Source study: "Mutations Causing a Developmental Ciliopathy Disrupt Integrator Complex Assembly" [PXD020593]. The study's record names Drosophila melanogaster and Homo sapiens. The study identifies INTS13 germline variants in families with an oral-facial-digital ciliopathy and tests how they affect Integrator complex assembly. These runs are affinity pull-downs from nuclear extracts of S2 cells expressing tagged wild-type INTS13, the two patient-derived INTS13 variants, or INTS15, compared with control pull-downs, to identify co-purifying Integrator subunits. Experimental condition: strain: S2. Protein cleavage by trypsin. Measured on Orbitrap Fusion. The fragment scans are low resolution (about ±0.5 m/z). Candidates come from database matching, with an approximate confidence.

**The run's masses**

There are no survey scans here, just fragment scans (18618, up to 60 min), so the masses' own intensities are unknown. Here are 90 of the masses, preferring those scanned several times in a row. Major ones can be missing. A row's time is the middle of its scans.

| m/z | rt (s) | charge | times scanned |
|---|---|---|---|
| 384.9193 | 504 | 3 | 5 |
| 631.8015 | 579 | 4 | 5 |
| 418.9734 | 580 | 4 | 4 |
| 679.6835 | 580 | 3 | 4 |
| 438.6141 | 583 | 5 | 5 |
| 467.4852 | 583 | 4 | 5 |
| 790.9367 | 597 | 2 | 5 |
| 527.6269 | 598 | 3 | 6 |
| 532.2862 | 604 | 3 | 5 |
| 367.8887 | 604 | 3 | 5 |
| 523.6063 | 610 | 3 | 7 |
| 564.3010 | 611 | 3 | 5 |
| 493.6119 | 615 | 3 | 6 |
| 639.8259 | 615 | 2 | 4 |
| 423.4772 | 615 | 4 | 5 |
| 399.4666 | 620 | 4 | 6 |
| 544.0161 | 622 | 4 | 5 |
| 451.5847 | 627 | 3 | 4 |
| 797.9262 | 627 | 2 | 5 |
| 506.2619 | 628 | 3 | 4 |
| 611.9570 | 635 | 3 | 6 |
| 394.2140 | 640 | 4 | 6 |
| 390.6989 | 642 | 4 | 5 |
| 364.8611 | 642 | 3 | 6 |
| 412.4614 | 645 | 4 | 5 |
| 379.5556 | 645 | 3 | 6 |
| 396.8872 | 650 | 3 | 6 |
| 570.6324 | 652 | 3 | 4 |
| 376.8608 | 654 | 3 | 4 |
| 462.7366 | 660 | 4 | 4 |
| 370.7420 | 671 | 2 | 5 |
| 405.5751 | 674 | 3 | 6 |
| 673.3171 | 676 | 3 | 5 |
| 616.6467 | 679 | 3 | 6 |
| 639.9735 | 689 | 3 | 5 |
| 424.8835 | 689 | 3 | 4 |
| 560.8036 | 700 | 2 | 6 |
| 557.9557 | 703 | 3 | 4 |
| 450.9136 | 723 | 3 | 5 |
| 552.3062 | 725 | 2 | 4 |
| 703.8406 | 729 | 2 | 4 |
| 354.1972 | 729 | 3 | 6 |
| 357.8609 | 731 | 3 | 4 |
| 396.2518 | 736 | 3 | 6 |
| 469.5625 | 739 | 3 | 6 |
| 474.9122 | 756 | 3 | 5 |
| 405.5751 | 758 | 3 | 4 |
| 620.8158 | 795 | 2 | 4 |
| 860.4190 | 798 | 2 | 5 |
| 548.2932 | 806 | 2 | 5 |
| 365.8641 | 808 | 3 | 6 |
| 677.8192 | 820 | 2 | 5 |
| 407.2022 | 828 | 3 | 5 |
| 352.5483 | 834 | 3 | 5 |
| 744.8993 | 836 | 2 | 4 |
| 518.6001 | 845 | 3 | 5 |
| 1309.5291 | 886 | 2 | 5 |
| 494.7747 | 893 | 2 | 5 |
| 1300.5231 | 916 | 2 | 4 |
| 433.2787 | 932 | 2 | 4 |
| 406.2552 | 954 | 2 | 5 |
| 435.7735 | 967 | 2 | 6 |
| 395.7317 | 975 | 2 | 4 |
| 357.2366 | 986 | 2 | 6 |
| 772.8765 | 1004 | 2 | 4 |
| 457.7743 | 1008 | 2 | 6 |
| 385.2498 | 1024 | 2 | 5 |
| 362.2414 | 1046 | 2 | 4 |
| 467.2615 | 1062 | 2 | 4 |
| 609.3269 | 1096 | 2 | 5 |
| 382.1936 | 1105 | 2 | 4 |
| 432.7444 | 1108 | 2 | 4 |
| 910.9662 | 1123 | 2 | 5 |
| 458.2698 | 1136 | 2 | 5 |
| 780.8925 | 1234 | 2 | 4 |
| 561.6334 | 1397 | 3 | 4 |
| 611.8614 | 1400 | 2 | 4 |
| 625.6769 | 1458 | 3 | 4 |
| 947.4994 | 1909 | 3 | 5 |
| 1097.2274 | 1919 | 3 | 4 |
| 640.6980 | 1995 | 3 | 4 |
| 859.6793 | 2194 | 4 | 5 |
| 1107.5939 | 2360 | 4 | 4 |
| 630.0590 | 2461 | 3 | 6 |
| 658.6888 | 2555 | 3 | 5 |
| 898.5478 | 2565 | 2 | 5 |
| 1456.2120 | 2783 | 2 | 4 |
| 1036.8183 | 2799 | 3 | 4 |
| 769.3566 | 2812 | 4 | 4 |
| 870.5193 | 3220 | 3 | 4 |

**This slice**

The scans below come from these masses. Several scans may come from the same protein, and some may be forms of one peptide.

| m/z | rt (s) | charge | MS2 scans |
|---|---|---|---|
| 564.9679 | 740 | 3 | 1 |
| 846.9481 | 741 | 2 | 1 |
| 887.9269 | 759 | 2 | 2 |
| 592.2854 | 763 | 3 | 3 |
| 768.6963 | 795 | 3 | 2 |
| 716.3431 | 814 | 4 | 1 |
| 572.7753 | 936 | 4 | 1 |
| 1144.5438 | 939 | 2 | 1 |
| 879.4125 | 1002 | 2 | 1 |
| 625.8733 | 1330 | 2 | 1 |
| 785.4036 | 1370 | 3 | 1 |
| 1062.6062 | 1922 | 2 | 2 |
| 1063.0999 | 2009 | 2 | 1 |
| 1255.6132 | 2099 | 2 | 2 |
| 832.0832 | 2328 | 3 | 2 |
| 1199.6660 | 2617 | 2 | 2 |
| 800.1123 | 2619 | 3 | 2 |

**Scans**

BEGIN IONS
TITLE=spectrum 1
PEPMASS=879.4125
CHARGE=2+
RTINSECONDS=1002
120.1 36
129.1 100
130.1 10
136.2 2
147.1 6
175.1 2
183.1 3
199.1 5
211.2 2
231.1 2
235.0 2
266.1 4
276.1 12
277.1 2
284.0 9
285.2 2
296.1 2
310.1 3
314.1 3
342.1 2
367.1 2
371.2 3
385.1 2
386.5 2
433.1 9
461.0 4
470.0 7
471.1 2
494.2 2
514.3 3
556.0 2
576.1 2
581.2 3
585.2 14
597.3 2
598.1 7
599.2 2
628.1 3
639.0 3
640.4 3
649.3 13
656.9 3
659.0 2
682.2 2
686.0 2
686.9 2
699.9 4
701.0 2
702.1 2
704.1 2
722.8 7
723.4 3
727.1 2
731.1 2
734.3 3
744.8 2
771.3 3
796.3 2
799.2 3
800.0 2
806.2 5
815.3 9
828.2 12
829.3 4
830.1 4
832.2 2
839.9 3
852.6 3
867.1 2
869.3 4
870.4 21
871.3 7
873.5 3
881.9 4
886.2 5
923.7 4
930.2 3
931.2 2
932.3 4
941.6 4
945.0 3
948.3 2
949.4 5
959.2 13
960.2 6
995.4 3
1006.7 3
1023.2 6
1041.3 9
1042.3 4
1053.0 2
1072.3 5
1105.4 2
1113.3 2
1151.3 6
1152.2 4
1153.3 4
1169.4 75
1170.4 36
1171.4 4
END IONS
Match: (-17.03)-QSDFKPIMTEQGEHK
Reliability: firm
Peak annotations:
m/z 147.1: y1 +K
m/z 284.0: y2 +H
m/z 470.0: y4 +GE
m/z 598.1: y5 +Q
m/z 727.1: y6 +E
m/z 828.2: y7 +T
m/z 959.2: y8 +M
m/z 1072.3: y9 +I
m/z 1169.4: y10 +P
m/z 585.2: y10^2
m/z 649.3: y11^2 +K
m/z 314.1: b3 +(-17.03)-QSD
m/z 461.0: b4 +F
m/z 799.2: b7 +KPI
m/z 930.2: b8 +M
m/z 129.1: y1-18
m/z 296.1: b3-18
m/z 433.1: a4
m/z 815.3: y14-18^2 or y14-17^2
m/z 870.4: p-18^2
m/z 120.1: Imm-F
m/z 471.1: y4 iso1
m/z 599.2: y5 iso1
m/z 829.3: y7 iso1
m/z 960.2: y8 iso1
m/z 1170.4: y10 iso1

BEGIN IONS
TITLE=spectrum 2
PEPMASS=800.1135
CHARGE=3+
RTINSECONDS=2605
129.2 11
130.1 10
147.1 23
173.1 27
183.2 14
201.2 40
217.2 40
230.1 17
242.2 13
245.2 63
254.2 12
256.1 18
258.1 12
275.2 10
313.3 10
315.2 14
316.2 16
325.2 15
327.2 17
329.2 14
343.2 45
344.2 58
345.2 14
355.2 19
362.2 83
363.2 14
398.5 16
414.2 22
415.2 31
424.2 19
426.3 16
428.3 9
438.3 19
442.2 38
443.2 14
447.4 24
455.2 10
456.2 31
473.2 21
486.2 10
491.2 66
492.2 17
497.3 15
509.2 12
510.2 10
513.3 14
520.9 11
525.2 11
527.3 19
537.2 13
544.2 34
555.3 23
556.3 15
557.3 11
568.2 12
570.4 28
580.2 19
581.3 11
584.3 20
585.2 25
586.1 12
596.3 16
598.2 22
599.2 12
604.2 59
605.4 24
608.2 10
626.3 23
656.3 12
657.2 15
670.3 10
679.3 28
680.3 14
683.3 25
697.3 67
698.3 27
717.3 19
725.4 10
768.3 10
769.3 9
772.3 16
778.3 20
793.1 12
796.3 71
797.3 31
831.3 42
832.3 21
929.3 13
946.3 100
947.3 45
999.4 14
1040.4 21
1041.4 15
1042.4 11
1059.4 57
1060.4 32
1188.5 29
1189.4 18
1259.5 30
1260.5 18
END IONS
Match: VTAGLIAAVPFVAEIDNLLESQK
Reliability: firm
Peak annotations:
m/z 147.1: y1 +K
m/z 362.2: y3 +SQ
m/z 491.2: y4 +E
m/z 604.2: y5 +L
m/z 717.3: y6 +L
m/z 831.3: y7 +N
m/z 946.3: y8 +D
m/z 1059.4: y9 +I
m/z 1188.5: y10 +E
m/z 1259.5: y11 +A
m/z 442.2: b5
m/z 555.3: b6 +I
m/z 626.3: b7 +A
m/z 697.3: b8 +A
m/z 796.3: b9 +V
m/z 1040.4: b11 +PF
m/z 520.9: b11^2
m/z 570.4: b12^2 +V
m/z 670.3: b14^2 +AE
m/z 929.3: y8-17
m/z 537.2: b6-18
m/z 608.2: b7-18
m/z 679.3: b8-18
m/z 778.3: b9-18
m/z 527.3: a6
m/z 598.2: a7
m/z 363.2: y3 iso1
m/z 443.2: b5 iso1
m/z 492.2: y4 iso1
m/z 605.4: y5 iso1
m/z 680.3: b8-18 iso1
m/z 698.3: b8 iso1
m/z 797.3: b9 iso1
m/z 832.3: y7 iso1
m/z 947.3: y8 iso1
m/z 1060.4: y9 iso1
m/z 1189.4: y10 iso1
m/z 1260.5: y11 iso1

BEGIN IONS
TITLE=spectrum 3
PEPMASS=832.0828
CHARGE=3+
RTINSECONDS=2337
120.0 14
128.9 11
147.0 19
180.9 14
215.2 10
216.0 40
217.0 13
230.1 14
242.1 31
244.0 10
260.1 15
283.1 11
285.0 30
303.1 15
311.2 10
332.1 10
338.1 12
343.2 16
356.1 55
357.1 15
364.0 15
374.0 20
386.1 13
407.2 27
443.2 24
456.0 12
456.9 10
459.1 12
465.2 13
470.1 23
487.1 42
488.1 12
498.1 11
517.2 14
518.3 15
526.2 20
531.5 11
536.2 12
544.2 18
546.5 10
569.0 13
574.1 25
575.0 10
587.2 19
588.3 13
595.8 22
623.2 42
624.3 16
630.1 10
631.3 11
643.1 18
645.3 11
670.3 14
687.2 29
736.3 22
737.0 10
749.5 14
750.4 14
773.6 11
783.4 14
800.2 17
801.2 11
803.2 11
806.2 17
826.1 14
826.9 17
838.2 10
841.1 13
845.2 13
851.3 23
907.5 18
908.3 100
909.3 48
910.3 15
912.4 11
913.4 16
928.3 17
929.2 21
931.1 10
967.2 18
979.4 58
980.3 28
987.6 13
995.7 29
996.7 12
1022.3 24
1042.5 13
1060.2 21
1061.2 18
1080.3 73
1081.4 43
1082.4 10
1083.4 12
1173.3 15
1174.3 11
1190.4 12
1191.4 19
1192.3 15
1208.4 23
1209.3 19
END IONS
Match: SQSALGPC(+57.02)QMLLQTAGDISEFIK
Reliability: firm
Peak annotations:
m/z 147.0: y1 +K
m/z 260.1: y2 +I
m/z 407.2: y3 +F
m/z 536.2: y4 +E
m/z 623.2: y5 +S
m/z 736.3: y6 +I
m/z 851.3: y7 +D
m/z 908.3: y8 +G
m/z 979.4: y9 +A
m/z 1080.3: y10 +T
m/z 783.4: y14^2
m/z 216.0: b2 +SQ
m/z 303.1: b3 +S
m/z 374.0: b4 +A
m/z 487.1: b5 +L
m/z 544.2: b6 +G
m/z 929.2: b9 +PC(+57.02)Q
m/z 1060.2: b10 +M
m/z 587.2: b11^2 +L
m/z 128.9: y1-18
m/z 242.1: y2-18
m/z 356.1: b4-18
m/z 470.1: b5-17
m/z 459.1: a5
m/z 120.0: Imm-F
m/z 357.1: b4-18 iso1
m/z 488.1: b5 iso1
m/z 624.3: y5 iso1
m/z 909.3: y8 iso1
m/z 980.3: y9 iso1
m/z 1081.4: y10 iso1

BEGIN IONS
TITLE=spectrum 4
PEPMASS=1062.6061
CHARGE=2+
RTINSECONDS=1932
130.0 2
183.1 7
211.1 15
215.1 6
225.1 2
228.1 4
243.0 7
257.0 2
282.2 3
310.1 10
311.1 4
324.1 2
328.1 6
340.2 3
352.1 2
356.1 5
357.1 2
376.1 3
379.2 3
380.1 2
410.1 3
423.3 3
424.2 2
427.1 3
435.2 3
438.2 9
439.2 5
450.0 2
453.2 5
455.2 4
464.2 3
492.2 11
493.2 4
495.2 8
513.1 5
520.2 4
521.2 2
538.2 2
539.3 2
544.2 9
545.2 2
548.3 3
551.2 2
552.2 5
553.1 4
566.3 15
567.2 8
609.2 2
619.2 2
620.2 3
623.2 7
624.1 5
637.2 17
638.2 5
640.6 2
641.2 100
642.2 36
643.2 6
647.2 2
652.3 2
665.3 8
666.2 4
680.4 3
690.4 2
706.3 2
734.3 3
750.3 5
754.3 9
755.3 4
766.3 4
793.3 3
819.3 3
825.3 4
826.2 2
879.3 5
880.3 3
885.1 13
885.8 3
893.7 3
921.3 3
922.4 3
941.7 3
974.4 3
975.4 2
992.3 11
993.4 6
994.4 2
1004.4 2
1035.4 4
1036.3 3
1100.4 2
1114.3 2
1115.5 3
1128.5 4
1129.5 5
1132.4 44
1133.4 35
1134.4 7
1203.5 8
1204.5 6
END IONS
Match: EILPLVQQAPPLALPPANDK
Reliability: firm
Peak annotations:
m/z 376.1: y3 +NDK
m/z 544.2: y5 +PA
m/z 641.2: y6 +P
m/z 754.3: y7 +L
m/z 825.3: y8 +A
m/z 1035.4: y10 +PL
m/z 1132.4: y11 +P
m/z 1203.5: y12 +A
m/z 885.1: y17^2
m/z 243.0: b2 +EI
m/z 356.1: b3 +L
m/z 453.2: b4 +P
m/z 566.3: b5 +L
m/z 665.3: b6 +V
m/z 793.3: b7 +Q
m/z 992.3: b9 +QA
m/z 623.2: y6-18
m/z 1115.5: y11-17
m/z 225.1: b2-18
m/z 435.2: b4-18
m/z 548.3: b5-18
m/z 647.2: b6-18
m/z 974.4: b9-18
m/z 215.1: a2
m/z 328.1: a3
m/z 538.2: a5
m/z 637.2: a6
m/z 545.2: y5 iso1
m/z 642.2: y6 iso1
m/z 666.2: b6 iso1
m/z 755.3: y7 iso1
m/z 826.2: y8 iso1
m/z 993.4: b9 iso1
m/z 1036.3: y10 iso1
m/z 1133.4: y11 iso1
m/z 1204.5: y12 iso1

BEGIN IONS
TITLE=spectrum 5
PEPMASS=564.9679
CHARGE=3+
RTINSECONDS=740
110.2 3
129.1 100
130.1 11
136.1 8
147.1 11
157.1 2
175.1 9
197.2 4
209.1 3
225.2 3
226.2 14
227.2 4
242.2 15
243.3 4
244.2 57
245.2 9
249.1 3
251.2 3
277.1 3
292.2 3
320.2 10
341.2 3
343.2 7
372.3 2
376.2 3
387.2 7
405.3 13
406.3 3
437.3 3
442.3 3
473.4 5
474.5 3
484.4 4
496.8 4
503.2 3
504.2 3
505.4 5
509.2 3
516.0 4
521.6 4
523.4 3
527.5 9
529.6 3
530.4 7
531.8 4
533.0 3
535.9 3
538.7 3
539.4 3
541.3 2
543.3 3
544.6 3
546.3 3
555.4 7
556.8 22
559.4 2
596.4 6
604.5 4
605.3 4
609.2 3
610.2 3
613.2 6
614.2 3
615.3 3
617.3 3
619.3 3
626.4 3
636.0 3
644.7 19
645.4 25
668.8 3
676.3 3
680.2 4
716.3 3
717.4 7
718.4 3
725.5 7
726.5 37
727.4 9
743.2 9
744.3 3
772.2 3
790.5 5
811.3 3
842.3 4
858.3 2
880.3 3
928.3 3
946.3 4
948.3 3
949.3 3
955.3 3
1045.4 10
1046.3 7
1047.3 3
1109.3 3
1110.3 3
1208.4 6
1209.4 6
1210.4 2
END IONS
Match: IKYPDQHMHTVVPK
Reliability: firm
Peak annotations:
m/z 147.1: y1 +K
m/z 244.2: y2 +P
m/z 343.2: y3 +V
m/z 442.3: y4 +V
m/z 543.3: y5 +T
m/z 596.4: y10^2
m/z 644.7: y11^2 +P
m/z 726.5: y12^2 +Y
m/z 790.5: y13^2 +K
m/z 527.5: y13^3
m/z 242.2: b2 +IK
m/z 405.3: b3 +Y
m/z 617.3: b5 +PD
m/z 129.1: y1-18
m/z 226.2: y2-18
m/z 225.2: b2-17
m/z 136.1: Imm-Y

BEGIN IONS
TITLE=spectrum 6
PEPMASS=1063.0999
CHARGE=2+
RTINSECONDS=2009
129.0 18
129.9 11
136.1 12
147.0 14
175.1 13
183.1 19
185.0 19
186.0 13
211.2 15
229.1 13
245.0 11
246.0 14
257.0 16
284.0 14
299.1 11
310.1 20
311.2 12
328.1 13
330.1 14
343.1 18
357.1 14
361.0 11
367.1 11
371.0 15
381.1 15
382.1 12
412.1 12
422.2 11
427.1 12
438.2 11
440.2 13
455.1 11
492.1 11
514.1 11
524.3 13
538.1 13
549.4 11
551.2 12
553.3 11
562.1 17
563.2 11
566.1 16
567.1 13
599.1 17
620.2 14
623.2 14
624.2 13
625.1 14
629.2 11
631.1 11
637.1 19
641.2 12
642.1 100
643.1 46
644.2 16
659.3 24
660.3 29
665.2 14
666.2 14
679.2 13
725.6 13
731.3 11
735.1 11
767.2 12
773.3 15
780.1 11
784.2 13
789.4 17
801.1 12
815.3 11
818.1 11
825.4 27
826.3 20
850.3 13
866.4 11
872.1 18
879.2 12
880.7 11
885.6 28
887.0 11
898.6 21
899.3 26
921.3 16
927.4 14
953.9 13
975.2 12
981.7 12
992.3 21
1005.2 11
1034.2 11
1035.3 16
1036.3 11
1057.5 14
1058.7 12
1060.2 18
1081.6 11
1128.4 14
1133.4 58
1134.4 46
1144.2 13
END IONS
Match: no confident match

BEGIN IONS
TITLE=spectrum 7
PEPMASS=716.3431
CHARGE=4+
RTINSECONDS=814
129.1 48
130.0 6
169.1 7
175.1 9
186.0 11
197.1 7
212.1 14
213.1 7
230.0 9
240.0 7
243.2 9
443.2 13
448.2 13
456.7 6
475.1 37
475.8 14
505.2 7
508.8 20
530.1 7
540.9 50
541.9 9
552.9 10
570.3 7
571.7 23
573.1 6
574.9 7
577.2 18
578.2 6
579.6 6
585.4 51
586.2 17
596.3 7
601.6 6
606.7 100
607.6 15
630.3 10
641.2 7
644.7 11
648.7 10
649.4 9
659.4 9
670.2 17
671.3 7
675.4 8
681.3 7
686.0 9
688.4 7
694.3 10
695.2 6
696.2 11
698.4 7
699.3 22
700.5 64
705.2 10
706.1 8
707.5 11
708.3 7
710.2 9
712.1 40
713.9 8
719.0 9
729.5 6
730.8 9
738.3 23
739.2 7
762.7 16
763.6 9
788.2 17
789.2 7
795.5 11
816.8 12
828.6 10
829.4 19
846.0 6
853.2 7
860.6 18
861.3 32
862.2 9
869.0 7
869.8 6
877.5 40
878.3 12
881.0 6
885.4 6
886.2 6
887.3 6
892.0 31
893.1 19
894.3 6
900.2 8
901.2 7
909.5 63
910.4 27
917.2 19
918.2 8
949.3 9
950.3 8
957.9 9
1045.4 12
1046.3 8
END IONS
Match: ANTKDEEEKPPVVETDMPM(+15.99)KESVSR
Reliability: firm
Peak annotations:
m/z 175.1: y1 +R
m/z 448.2: y4 +SVS
m/z 577.2: y5 +E
m/z 705.2: y6 +K
m/z 949.3: y8 +PM(+15.99)
m/z 475.1: y8^2
m/z 540.9: y9^2 +M
m/z 648.7: y11^2 +TD
m/z 861.3: y15^2
m/z 909.5: y16^2 +P
m/z 606.7: y16^3
m/z 816.8: y21^3
m/z 186.0: b2 +AN
m/z 530.1: b5 +TKD
m/z 659.4: b6 +E
m/z 788.2: b7 +E
m/z 917.2: b8 +E
m/z 1045.4: b9 +K
m/z 571.7: b10^2 +P
m/z 892.0: b16^2
m/z 641.2: b6-18
m/z 762.7: y13^2 or b20^3
m/z 712.1: p-18^4
m/z 578.2: y5 iso1
m/z 789.2: b7 iso1
m/z 918.2: b8 iso1
m/z 1046.3: b9 iso1

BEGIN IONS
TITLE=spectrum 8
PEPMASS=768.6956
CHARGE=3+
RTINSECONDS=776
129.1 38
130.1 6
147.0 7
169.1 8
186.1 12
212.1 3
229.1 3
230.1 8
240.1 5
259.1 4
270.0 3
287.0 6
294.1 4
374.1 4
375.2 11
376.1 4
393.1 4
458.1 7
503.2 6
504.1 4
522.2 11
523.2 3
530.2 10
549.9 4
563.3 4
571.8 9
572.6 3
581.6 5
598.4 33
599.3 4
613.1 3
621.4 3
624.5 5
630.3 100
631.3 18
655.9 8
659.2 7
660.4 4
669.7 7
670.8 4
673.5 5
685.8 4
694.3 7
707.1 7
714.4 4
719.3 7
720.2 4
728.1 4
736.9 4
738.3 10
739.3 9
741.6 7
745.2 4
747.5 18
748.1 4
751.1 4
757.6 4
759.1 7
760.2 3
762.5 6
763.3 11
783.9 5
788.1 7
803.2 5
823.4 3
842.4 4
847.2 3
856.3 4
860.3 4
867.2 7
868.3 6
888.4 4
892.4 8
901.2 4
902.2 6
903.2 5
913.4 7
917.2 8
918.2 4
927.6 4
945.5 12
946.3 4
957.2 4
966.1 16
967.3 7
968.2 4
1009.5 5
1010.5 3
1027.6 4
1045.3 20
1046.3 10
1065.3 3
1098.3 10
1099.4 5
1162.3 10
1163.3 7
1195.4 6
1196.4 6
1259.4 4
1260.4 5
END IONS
Relative to scan 7, the neutral mass is about 558.28 Da lighter. The peaks in common include that scan's b2, b5, b6, b7, b8, b9 and b10^2. Moved by the same mass, divided by the ion's charge: that scan's y6 to 147.0 (y1 here), y16^2 to 630.3 (y11^2 here).
Match: ANTKDEEEKPPVVETDM(+15.99)PMK
Reliability: fair
Not ruled out: ANTKDEEEKPPVVETDMPM(+15.99)K - speculative
Too few site-determining ions to place the modification firmly.
Peak annotations (best match):
m/z 147.0: y1 +K
m/z 375.2: y3 +PM
m/z 522.2: y4 +M(+15.99)
m/z 738.3: y6 +TD
m/z 867.2: y7 +E
m/z 1065.3: y9 +VV
m/z 1162.3: y10 +P
m/z 1259.4: y11 +P
m/z 630.3: y11^2
m/z 694.3: y12^2 +K
m/z 823.4: y14^2 +EE
m/z 945.5: y16^2 +DE
m/z 1009.5: y17^2 +K
m/z 186.1: b2 +AN
m/z 287.0: b3 +T
m/z 530.2: b5 +KD
m/z 659.2: b6 +E
m/z 788.1: b7 +E
m/z 917.2: b8 +E
m/z 1045.3: b9 +K
m/z 571.8: b10^2 +P
m/z 129.1: y1-18
m/z 259.1: a3
m/z 376.1: y3 iso1
m/z 523.2: y4 iso1
m/z 918.2: b8 iso1
m/z 1046.3: b9 iso1
m/z 1163.3: y10 iso1

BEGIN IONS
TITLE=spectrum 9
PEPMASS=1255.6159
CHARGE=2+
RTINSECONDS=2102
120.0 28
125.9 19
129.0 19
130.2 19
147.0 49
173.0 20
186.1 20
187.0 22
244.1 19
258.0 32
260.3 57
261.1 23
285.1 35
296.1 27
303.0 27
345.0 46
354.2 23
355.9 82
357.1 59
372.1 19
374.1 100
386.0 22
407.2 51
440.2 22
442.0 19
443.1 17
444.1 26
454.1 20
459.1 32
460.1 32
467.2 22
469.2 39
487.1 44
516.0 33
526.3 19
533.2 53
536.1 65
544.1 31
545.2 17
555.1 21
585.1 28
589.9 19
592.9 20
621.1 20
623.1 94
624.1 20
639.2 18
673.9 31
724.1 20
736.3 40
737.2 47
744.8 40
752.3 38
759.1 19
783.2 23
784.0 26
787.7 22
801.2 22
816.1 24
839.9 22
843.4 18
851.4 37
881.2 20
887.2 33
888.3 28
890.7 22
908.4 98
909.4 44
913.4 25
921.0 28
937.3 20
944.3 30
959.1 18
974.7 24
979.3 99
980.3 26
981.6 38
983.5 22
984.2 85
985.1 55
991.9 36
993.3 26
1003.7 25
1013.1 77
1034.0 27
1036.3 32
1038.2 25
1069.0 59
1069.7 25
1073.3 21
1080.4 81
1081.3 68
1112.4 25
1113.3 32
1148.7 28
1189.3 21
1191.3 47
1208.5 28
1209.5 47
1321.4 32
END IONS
Relative to scan 3, the neutral mass is about 15.99 Da heavier. Recurring here: scan 3's y3, y4, y5, y6, y7, y8, y9 and y10.
Match: SQSALGPC(+57.02)QM(+15.99)LLQTAGDISEFIK
Reliability: firm
Peak annotations:
m/z 147.0: y1 +K
m/z 260.3: y2 +I
m/z 407.2: y3 +F
m/z 536.1: y4 +E
m/z 623.1: y5 +S
m/z 736.3: y6 +I
m/z 851.4: y7 +D
m/z 908.4: y8 +G
m/z 979.3: y9 +A
m/z 1080.4: y10 +T
m/z 1208.5: y11 +Q
m/z 1321.4: y12 +L
m/z 984.2: y17^2
m/z 1069.0: y19^2 +LG
m/z 303.0: b3 +SQS
m/z 374.1: b4 +A
m/z 487.1: b5 +L
m/z 544.1: b6 +G
m/z 801.2: b8 +PC(+57.02)
m/z 1189.3: b11 +QM(+15.99)L
m/z 129.0: y1-18
m/z 285.1: b3-18
m/z 469.2: b5-18
m/z 526.3: b6-18
m/z 783.2: b8-18
m/z 120.0: Imm-F
m/z 909.4: y8 iso1
m/z 980.3: y9 iso1
m/z 1081.3: y10 iso1

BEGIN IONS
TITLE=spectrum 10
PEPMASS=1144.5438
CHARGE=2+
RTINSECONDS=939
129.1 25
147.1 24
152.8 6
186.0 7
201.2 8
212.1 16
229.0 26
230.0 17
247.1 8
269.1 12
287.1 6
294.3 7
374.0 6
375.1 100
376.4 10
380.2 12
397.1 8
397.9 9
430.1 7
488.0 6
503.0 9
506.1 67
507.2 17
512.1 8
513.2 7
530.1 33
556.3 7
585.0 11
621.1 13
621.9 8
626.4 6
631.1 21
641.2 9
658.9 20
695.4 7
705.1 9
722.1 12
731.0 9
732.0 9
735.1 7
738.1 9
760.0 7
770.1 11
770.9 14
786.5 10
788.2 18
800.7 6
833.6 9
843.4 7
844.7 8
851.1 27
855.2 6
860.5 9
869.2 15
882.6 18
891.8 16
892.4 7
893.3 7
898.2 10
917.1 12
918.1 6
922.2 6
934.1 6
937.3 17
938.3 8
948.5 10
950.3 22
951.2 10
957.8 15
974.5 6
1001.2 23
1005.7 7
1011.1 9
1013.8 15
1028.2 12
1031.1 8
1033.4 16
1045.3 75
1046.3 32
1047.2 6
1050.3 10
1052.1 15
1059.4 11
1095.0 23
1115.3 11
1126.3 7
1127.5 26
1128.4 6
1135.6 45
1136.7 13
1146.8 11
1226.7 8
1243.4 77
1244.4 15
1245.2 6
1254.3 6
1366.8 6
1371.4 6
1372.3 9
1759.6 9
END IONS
Against scan 7, this peptide measures about 574.27 Da lighter. The peaks in common include scan 7's b2, b5, b7, b8, b9 and b16^2. Moved by the same mass: that scan's y8 to 375.1 (y3 here).
Match: ANTKDEEEKPPVVETDMPMK
Reliability: firm
Peak annotations:
m/z 147.1: y1 +K
m/z 375.1: y3 +PM
m/z 506.1: y4 +M
m/z 621.1: y5 +D
m/z 722.1: y6 +T
m/z 851.1: y7 +E
m/z 950.3: y8 +V
m/z 1243.4: y11 +PPV
m/z 937.3: y16^2
m/z 1001.2: y17^2 +K
m/z 1052.1: y18^2 +T
m/z 186.0: b2 +AN
m/z 287.1: b3 +T
m/z 530.1: b5 +KD
m/z 788.2: b7 +EE
m/z 917.1: b8 +E
m/z 1045.3: b9 +K
m/z 891.8: b16^2
m/z 488.0: y4-18
m/z 705.1: y6-17
m/z 269.1: b3-18
m/z 397.1: b4-18
m/z 512.1: b5-18
m/z 641.2: b6-18
m/z 1028.2: b9-17
m/z 631.1: a6
m/z 1135.6: p-18^2
m/z 507.2: y4 iso1
m/z 918.1: b8 iso1
m/z 951.2: y8 iso1
m/z 1046.3: b9 iso1
m/z 1244.4: y11 iso1

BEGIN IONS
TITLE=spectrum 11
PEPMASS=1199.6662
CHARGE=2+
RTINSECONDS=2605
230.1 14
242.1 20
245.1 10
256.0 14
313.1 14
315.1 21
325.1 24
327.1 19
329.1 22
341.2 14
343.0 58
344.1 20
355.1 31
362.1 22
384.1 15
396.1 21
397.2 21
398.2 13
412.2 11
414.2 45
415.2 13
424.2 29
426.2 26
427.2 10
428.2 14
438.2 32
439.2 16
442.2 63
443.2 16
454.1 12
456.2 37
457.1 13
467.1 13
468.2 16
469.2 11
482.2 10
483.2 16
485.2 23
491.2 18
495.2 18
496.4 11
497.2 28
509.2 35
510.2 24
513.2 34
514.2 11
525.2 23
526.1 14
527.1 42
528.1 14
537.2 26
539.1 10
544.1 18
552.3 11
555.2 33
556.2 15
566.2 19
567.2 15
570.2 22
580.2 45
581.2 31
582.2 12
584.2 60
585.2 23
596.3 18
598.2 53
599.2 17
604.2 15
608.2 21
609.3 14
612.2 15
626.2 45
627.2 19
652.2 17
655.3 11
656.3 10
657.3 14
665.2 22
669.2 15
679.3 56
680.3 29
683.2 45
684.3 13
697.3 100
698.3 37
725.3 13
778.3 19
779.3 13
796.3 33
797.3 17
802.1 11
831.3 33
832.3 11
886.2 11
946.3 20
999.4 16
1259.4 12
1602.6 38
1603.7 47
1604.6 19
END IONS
Same neutral mass as scan 2, in a different charge state and at about the same time. The peaks in common include that scan's b8, b9, y3, y4, y5, y7, y8 and y11.
Match: VTAGLIAAVPFVAEIDNLLESQK
Reliability: firm
Peak annotations:
m/z 362.1: y3 +SQK
m/z 491.2: y4 +E
m/z 604.2: y5 +L
m/z 831.3: y7 +NL
m/z 946.3: y8 +D
m/z 1259.4: y11 +AEI
m/z 1602.6: y14 +PFV
m/z 329.1: b4
m/z 442.2: b5 +L
m/z 555.2: b6 +I
m/z 626.2: b7 +A
m/z 697.3: b8 +A
m/z 796.3: b9 +V
m/z 424.2: b5-18
m/z 537.2: b6-18
m/z 608.2: b7-18
m/z 679.3: b8-18
m/z 778.3: b9-18
m/z 598.2: a7
m/z 669.2: a8
m/z 443.2: b5 iso1
m/z 556.2: b6 iso1
m/z 627.2: b7 iso1
m/z 680.3: b8-18 iso1
m/z 698.3: b8 iso1
m/z 797.3: b9 iso1
m/z 832.3: y7 iso1
m/z 1603.7: y14 iso1

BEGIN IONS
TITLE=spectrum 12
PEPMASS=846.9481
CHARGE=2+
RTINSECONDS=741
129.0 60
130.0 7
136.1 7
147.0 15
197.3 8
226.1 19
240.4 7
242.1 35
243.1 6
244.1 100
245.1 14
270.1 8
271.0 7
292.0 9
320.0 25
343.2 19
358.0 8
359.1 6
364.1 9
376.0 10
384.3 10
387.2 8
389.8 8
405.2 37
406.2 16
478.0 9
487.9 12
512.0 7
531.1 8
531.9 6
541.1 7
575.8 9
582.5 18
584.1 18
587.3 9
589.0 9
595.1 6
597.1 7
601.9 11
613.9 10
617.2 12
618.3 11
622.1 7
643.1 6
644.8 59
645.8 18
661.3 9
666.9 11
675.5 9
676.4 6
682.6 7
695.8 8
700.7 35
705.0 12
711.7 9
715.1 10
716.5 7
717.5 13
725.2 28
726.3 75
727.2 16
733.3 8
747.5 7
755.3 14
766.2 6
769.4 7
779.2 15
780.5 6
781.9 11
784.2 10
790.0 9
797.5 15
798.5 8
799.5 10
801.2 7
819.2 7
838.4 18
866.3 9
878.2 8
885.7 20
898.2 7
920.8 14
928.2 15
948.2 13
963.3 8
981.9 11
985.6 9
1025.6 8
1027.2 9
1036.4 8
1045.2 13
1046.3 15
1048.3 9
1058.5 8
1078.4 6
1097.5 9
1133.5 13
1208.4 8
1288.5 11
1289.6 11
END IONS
The same neutral mass as scan 5, in a different charge state and at about the same time. The peaks in common include scan 5's b2, b3, b5, y1, y2, y3, y11^2 and y12^2.
Match: IKYPDQHMHTVVPK
Reliability: firm
Peak annotations:
m/z 147.0: y1 +K
m/z 244.1: y2 +P
m/z 343.2: y3 +V
m/z 1288.5: y11
m/z 644.8: y11^2
m/z 726.3: y12^2 +Y
m/z 242.1: b2 +IK
m/z 405.2: b3 +Y
m/z 617.2: b5 +PD
m/z 129.0: y1-18
m/z 226.1: y2-18
m/z 1058.5: y9-18
m/z 387.2: b3-18
m/z 1133.5: b9-17
m/z 136.1: Imm-Y
m/z 1289.6: y11 iso1

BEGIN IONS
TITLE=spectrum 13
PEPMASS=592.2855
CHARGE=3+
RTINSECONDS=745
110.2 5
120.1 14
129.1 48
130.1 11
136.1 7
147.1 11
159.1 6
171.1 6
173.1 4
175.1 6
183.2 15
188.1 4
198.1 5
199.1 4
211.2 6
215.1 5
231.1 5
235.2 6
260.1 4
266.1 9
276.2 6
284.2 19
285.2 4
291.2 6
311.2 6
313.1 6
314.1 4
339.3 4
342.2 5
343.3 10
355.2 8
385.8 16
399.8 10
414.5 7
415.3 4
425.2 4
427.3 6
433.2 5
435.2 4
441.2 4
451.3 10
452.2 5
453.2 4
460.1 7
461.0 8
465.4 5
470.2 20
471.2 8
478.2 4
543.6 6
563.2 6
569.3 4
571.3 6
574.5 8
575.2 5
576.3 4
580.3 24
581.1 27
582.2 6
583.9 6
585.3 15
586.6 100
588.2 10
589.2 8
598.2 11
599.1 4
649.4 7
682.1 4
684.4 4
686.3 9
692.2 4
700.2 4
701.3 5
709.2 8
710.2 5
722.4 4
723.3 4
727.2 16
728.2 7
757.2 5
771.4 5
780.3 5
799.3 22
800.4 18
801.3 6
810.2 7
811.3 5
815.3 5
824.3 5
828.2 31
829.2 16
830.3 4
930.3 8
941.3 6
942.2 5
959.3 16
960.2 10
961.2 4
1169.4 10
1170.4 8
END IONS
Relative to scan 1, the neutral mass is about 17.02 Da heavier. Recurring here: scan 1's y4, y5, y6, y7, y8, y10, y10^2 and y11^2. Moved by the same mass: that scan's b4 to 478.2.
Match: QSDFKPIMTEQGEHK
Reliability: firm
Peak annotations:
m/z 147.1: y1 +K
m/z 284.2: y2 +H
m/z 470.2: y4 +GE
m/z 598.2: y5 +Q
m/z 727.2: y6 +E
m/z 828.2: y7 +T
m/z 414.5: y7^2
m/z 959.3: y8 +M
m/z 1169.4: y10 +PI
m/z 585.3: y10^2
m/z 649.4: y11^2 +K
m/z 780.3: y13^2 +DF
m/z 478.2: b4
m/z 129.1: y1-18
m/z 709.2: y6-18
m/z 460.1: b4-18
m/z 461.0: b4-17
m/z 588.2: b5-18
m/z 686.3: b6-17
m/z 799.3: b7-17
m/z 399.8: b7-18^2
m/z 580.3: b10-18^2
m/z 188.1: a2
m/z 586.6: p-18^3
m/z 120.1: Imm-F
m/z 471.2: y4 iso1
m/z 599.1: y5 iso1
m/z 728.2: y6 iso1
m/z 829.2: y7 iso1
m/z 960.2: y8 iso1
m/z 1170.4: y10 iso1

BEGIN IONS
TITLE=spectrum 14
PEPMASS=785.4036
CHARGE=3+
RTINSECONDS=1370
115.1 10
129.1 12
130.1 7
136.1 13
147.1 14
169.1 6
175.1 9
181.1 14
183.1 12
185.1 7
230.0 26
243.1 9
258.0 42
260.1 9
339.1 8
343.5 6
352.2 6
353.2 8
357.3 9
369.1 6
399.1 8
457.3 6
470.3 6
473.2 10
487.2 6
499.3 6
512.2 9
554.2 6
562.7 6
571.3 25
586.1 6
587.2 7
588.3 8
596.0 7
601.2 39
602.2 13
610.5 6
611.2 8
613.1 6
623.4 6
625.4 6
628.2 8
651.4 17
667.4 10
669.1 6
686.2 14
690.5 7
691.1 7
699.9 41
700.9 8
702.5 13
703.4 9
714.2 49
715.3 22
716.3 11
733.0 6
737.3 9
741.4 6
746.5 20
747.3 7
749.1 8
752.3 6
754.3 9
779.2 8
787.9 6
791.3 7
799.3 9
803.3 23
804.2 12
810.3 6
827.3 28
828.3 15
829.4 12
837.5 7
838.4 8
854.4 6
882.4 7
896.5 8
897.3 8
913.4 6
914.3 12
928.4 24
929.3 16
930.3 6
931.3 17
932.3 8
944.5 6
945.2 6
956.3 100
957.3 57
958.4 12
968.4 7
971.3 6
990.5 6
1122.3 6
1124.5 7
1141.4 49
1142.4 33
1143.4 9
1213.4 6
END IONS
Match: RC(+57.02)VANILEPC(+57.02)PLQSQDNVIK
Reliability: firm
Peak annotations:
m/z 147.1: y1 +K
m/z 260.1: y2 +I
m/z 473.2: y4 +NV
m/z 588.3: y5 +D
m/z 716.3: y6 +Q
m/z 803.3: y7 +S
m/z 931.3: y8 +Q
m/z 1141.4: y10 +PL
m/z 571.3: y10^2
m/z 651.4: y11^2 +C(+57.02)
m/z 699.9: y12^2 +P
m/z 487.2: b4
m/z 601.2: b5 +N
m/z 714.2: b6 +I
m/z 827.3: b7 +L
m/z 956.3: b8 +E
m/z 1213.4: b10 +PC(+57.02)
m/z 243.1: y2-17
m/z 913.4: y8-18
m/z 914.3: y8-17
m/z 1124.5: y10-17
m/z 810.3: b7-17
m/z 686.2: a6
m/z 928.4: a8
m/z 779.2: p-18^3
m/z 602.2: b5 iso1
m/z 715.3: b6 iso1
m/z 804.2: y7 iso1
m/z 828.3: b7 iso1
m/z 932.3: y8 iso1
m/z 957.3: b8 iso1
m/z 1142.4: y10 iso1

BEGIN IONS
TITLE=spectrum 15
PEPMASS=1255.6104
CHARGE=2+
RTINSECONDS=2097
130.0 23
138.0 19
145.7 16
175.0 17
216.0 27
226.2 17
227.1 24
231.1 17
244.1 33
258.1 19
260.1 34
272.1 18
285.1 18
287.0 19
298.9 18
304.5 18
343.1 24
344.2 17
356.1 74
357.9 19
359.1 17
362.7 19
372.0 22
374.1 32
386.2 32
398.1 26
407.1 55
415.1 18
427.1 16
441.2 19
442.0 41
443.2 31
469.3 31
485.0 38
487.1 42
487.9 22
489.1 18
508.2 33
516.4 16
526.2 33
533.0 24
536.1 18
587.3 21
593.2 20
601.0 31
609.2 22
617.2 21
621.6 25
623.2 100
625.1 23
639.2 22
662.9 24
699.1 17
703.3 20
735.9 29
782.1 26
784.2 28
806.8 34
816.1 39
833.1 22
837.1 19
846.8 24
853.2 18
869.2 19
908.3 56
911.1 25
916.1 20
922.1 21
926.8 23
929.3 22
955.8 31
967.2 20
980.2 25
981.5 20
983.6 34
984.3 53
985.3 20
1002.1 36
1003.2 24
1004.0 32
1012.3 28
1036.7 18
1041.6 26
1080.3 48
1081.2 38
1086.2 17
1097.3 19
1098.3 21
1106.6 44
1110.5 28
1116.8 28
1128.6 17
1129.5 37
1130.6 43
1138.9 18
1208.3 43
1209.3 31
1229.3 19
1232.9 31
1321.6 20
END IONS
The same precursor as scan 9 and at about the same time. Recurring here: that scan's b5, y2, y3, y4, y5, y8, y11 and y12.
Match: SQSALGPC(+57.02)QM(+15.99)LLQTAGDISEFIK
Reliability: good
Peak annotations:
m/z 260.1: y2 +IK
m/z 407.1: y3 +F
m/z 536.1: y4 +E
m/z 623.2: y5 +S
m/z 908.3: y8 +GDI
m/z 1208.3: y11 +QTA
m/z 1321.6: y12 +L
m/z 216.0: b2 +SQ
m/z 374.1: b4 +SA
m/z 487.1: b5 +L
m/z 929.3: b9
m/z 356.1: b4-18
m/z 526.2: b6-18
m/z 784.2: b8-17
m/z 1209.3: y11 iso1

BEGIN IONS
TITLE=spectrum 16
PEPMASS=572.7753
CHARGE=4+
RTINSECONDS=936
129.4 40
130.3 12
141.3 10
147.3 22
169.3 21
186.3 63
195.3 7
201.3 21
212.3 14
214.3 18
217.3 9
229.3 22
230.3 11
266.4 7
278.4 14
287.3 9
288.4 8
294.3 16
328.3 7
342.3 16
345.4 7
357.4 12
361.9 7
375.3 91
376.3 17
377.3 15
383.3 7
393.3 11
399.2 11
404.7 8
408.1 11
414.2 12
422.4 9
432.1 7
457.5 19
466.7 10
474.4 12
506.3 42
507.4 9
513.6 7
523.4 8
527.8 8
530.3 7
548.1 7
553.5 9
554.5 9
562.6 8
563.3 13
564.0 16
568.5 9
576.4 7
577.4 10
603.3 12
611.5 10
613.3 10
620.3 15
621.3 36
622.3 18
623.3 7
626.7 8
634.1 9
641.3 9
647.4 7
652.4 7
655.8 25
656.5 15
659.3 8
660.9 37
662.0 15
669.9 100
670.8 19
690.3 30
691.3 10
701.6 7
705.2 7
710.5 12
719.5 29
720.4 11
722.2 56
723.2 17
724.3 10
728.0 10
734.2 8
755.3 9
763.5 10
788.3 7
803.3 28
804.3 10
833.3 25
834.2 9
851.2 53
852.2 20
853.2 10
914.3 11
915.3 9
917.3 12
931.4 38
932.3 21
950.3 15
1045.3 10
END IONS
The same neutral mass as scan 10, at another charge and at about the same time. Shared peaks include scan 10's b5, b7, y1, y3, y4, y5, y6 and y7.
Match: ANTKDEEEKPPVVETDMPMK
Reliability: firm
Peak annotations:
m/z 147.3: y1 +K
m/z 278.4: y2 +M
m/z 375.3: y3 +P
m/z 506.3: y4 +M
m/z 621.3: y5 +D
m/z 722.2: y6 +T
m/z 361.9: y6^2
m/z 851.2: y7 +E
m/z 186.3: b2 +AN
m/z 287.3: b3 +T
m/z 530.3: b5 +KD
m/z 659.3: b6 +E
m/z 788.3: b7 +E
m/z 620.3: b11^2
m/z 669.9: b12^2 +V
m/z 719.5: b13^2 +V
m/z 603.3: y5-18
m/z 660.9: b12-18^2
m/z 523.4: b9^2 or b14^3
m/z 568.5: p-18^4
m/z 376.3: y3 iso1
m/z 507.4: y4 iso1
m/z 723.2: y6 iso1
m/z 852.2: y7 iso1

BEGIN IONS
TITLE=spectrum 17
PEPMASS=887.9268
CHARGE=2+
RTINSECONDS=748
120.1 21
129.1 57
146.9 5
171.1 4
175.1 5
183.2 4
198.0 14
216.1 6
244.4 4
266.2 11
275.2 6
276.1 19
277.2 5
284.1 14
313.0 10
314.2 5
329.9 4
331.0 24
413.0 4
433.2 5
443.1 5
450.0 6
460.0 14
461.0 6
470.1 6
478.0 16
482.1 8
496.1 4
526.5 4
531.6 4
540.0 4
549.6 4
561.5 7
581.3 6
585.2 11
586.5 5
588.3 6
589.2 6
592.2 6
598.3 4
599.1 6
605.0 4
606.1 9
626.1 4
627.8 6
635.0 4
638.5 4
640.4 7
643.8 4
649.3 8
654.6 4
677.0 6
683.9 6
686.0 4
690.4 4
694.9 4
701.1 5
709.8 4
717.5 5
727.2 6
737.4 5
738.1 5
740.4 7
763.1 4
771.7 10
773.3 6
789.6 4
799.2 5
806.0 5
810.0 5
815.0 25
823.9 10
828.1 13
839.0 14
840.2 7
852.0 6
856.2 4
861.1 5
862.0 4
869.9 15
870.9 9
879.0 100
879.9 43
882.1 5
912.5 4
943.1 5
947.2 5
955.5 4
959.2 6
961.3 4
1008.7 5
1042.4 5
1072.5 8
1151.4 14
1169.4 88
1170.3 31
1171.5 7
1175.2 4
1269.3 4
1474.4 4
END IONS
The same neutral mass as scan 13, in a different charge state and at about the same time. The peaks in common include scan 13's y1, y2, y4, y6, y7, y8, y10 and y10^2.
Match: QSDFKPIMTEQGEHK
Reliability: firm
Peak annotations:
m/z 146.9: y1 +K
m/z 284.1: y2 +H
m/z 413.0: y3 +E
m/z 470.1: y4 +G
m/z 727.2: y6 +EQ
m/z 828.1: y7 +T
m/z 959.2: y8 +M
m/z 1072.5: y9 +I
m/z 1169.4: y10 +P
m/z 585.2: y10^2
m/z 823.9: y14^2
m/z 216.1: b2 +QS
m/z 331.0: b3 +D
m/z 478.0: b4 +F
m/z 606.1: b5 +K
m/z 129.1: y1-18
m/z 266.2: y2-18
m/z 1151.4: y10-18
m/z 198.0: b2-18
m/z 313.0: b3-18
m/z 460.0: b4-18
m/z 588.3: b5-18
m/z 799.2: b7-17
m/z 1474.4: b13-17
m/z 450.0: a4
m/z 815.0: b14^2 or y14-18^2
m/z 879.0: p-18^2
m/z 120.1: Imm-F
m/z 1170.3: y10 iso1

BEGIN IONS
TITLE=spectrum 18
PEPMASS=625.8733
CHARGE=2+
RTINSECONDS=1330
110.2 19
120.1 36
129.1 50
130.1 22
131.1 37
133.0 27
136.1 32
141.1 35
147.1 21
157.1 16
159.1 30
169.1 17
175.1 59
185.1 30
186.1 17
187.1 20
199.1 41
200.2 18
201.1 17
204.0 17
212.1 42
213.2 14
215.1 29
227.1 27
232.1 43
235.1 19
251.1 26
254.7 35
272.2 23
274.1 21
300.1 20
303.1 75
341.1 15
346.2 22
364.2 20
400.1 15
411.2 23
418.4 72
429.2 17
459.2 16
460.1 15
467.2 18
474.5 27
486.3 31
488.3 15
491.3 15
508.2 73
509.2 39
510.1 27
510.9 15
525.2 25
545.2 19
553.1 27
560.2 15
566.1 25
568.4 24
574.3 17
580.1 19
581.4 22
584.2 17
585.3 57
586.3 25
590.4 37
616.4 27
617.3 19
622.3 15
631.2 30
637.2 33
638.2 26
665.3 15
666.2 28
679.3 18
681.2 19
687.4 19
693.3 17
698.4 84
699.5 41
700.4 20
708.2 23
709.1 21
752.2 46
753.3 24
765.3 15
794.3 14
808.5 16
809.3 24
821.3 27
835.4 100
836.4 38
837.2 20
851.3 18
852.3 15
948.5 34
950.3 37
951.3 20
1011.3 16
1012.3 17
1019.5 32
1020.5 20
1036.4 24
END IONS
Match: AC(+57.02)ALHLVLVVR
Reliability: firm
Peak annotations:
m/z 175.1: y1 +R
m/z 274.1: y2 +V
m/z 486.3: y4 +LV
m/z 585.3: y5 +V
m/z 698.4: y6 +L
m/z 835.4: y7 +H
m/z 418.4: y7^2
m/z 948.5: y8 +L
m/z 1019.5: y9 +A
m/z 590.4: y10^2 +C(+57.02)
m/z 232.1: b2 +AC(+57.02)
m/z 303.1: b3 +A
m/z 553.1: b5 +LH
m/z 666.2: b6 +L
m/z 765.3: b7 +V
m/z 204.0: a2
m/z 586.3: y5 iso1
m/z 699.5: y6 iso1
m/z 836.4: y7 iso1
m/z 1020.5: y9 iso1

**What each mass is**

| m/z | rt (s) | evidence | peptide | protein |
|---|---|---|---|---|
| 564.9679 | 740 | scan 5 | IKYPDQHMHTVVPK | IntS4 |
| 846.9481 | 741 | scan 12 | IKYPDQHMHTVVPK | IntS4 |
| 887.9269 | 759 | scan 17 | QSDFKPIMTEQGEHK | IntS4 |
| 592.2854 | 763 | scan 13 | QSDFKPIMTEQGEHK | IntS4 |
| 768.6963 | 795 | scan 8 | ANTKDEEEKPPVVETDM(+15.99)PMK (site uncertain) | IntS4 |
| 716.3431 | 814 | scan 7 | ANTKDEEEKPPVVETDMPM(+15.99)KESVSR | IntS4 |
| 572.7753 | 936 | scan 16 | ANTKDEEEKPPVVETDMPMK | IntS4 |
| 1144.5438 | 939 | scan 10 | ANTKDEEEKPPVVETDMPMK | IntS4 |
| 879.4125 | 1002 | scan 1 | (-17.03)-QSDFKPIMTEQGEHK | IntS4 |
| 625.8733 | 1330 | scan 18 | AC(+57.02)ALHLVLVVR | IntS4 |
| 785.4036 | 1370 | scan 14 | RC(+57.02)VANILEPC(+57.02)PLQSQDNVIK | IntS4 |
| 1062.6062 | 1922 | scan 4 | EILPLVQQAPPLALPPANDK | IntS4 |
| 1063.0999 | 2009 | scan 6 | unlabelled | - |
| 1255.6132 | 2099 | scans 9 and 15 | SQSALGPC(+57.02)QM(+15.99)LLQTAGDISEFIK | IntS4 |
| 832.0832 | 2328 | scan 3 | SQSALGPC(+57.02)QMLLQTAGDISEFIK | IntS4 |
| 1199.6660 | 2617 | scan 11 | VTAGLIAAVPFVAEIDNLLESQK | IntS4 |
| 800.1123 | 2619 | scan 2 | VTAGLIAAVPFVAEIDNLLESQK | IntS4 |

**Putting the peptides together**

- Scans 1, 2, 3, 4, 5, 7, 8, 9, 10, 11, 12, 13, 14, 15, 16, 17 and 18: 9 peptides of Integrator complex subunit 4 (IntS4, Q9W3E1). These scans cover residues 779-789, 792-839, 868-887, 890-932 and 939-967 of its 1022 residues.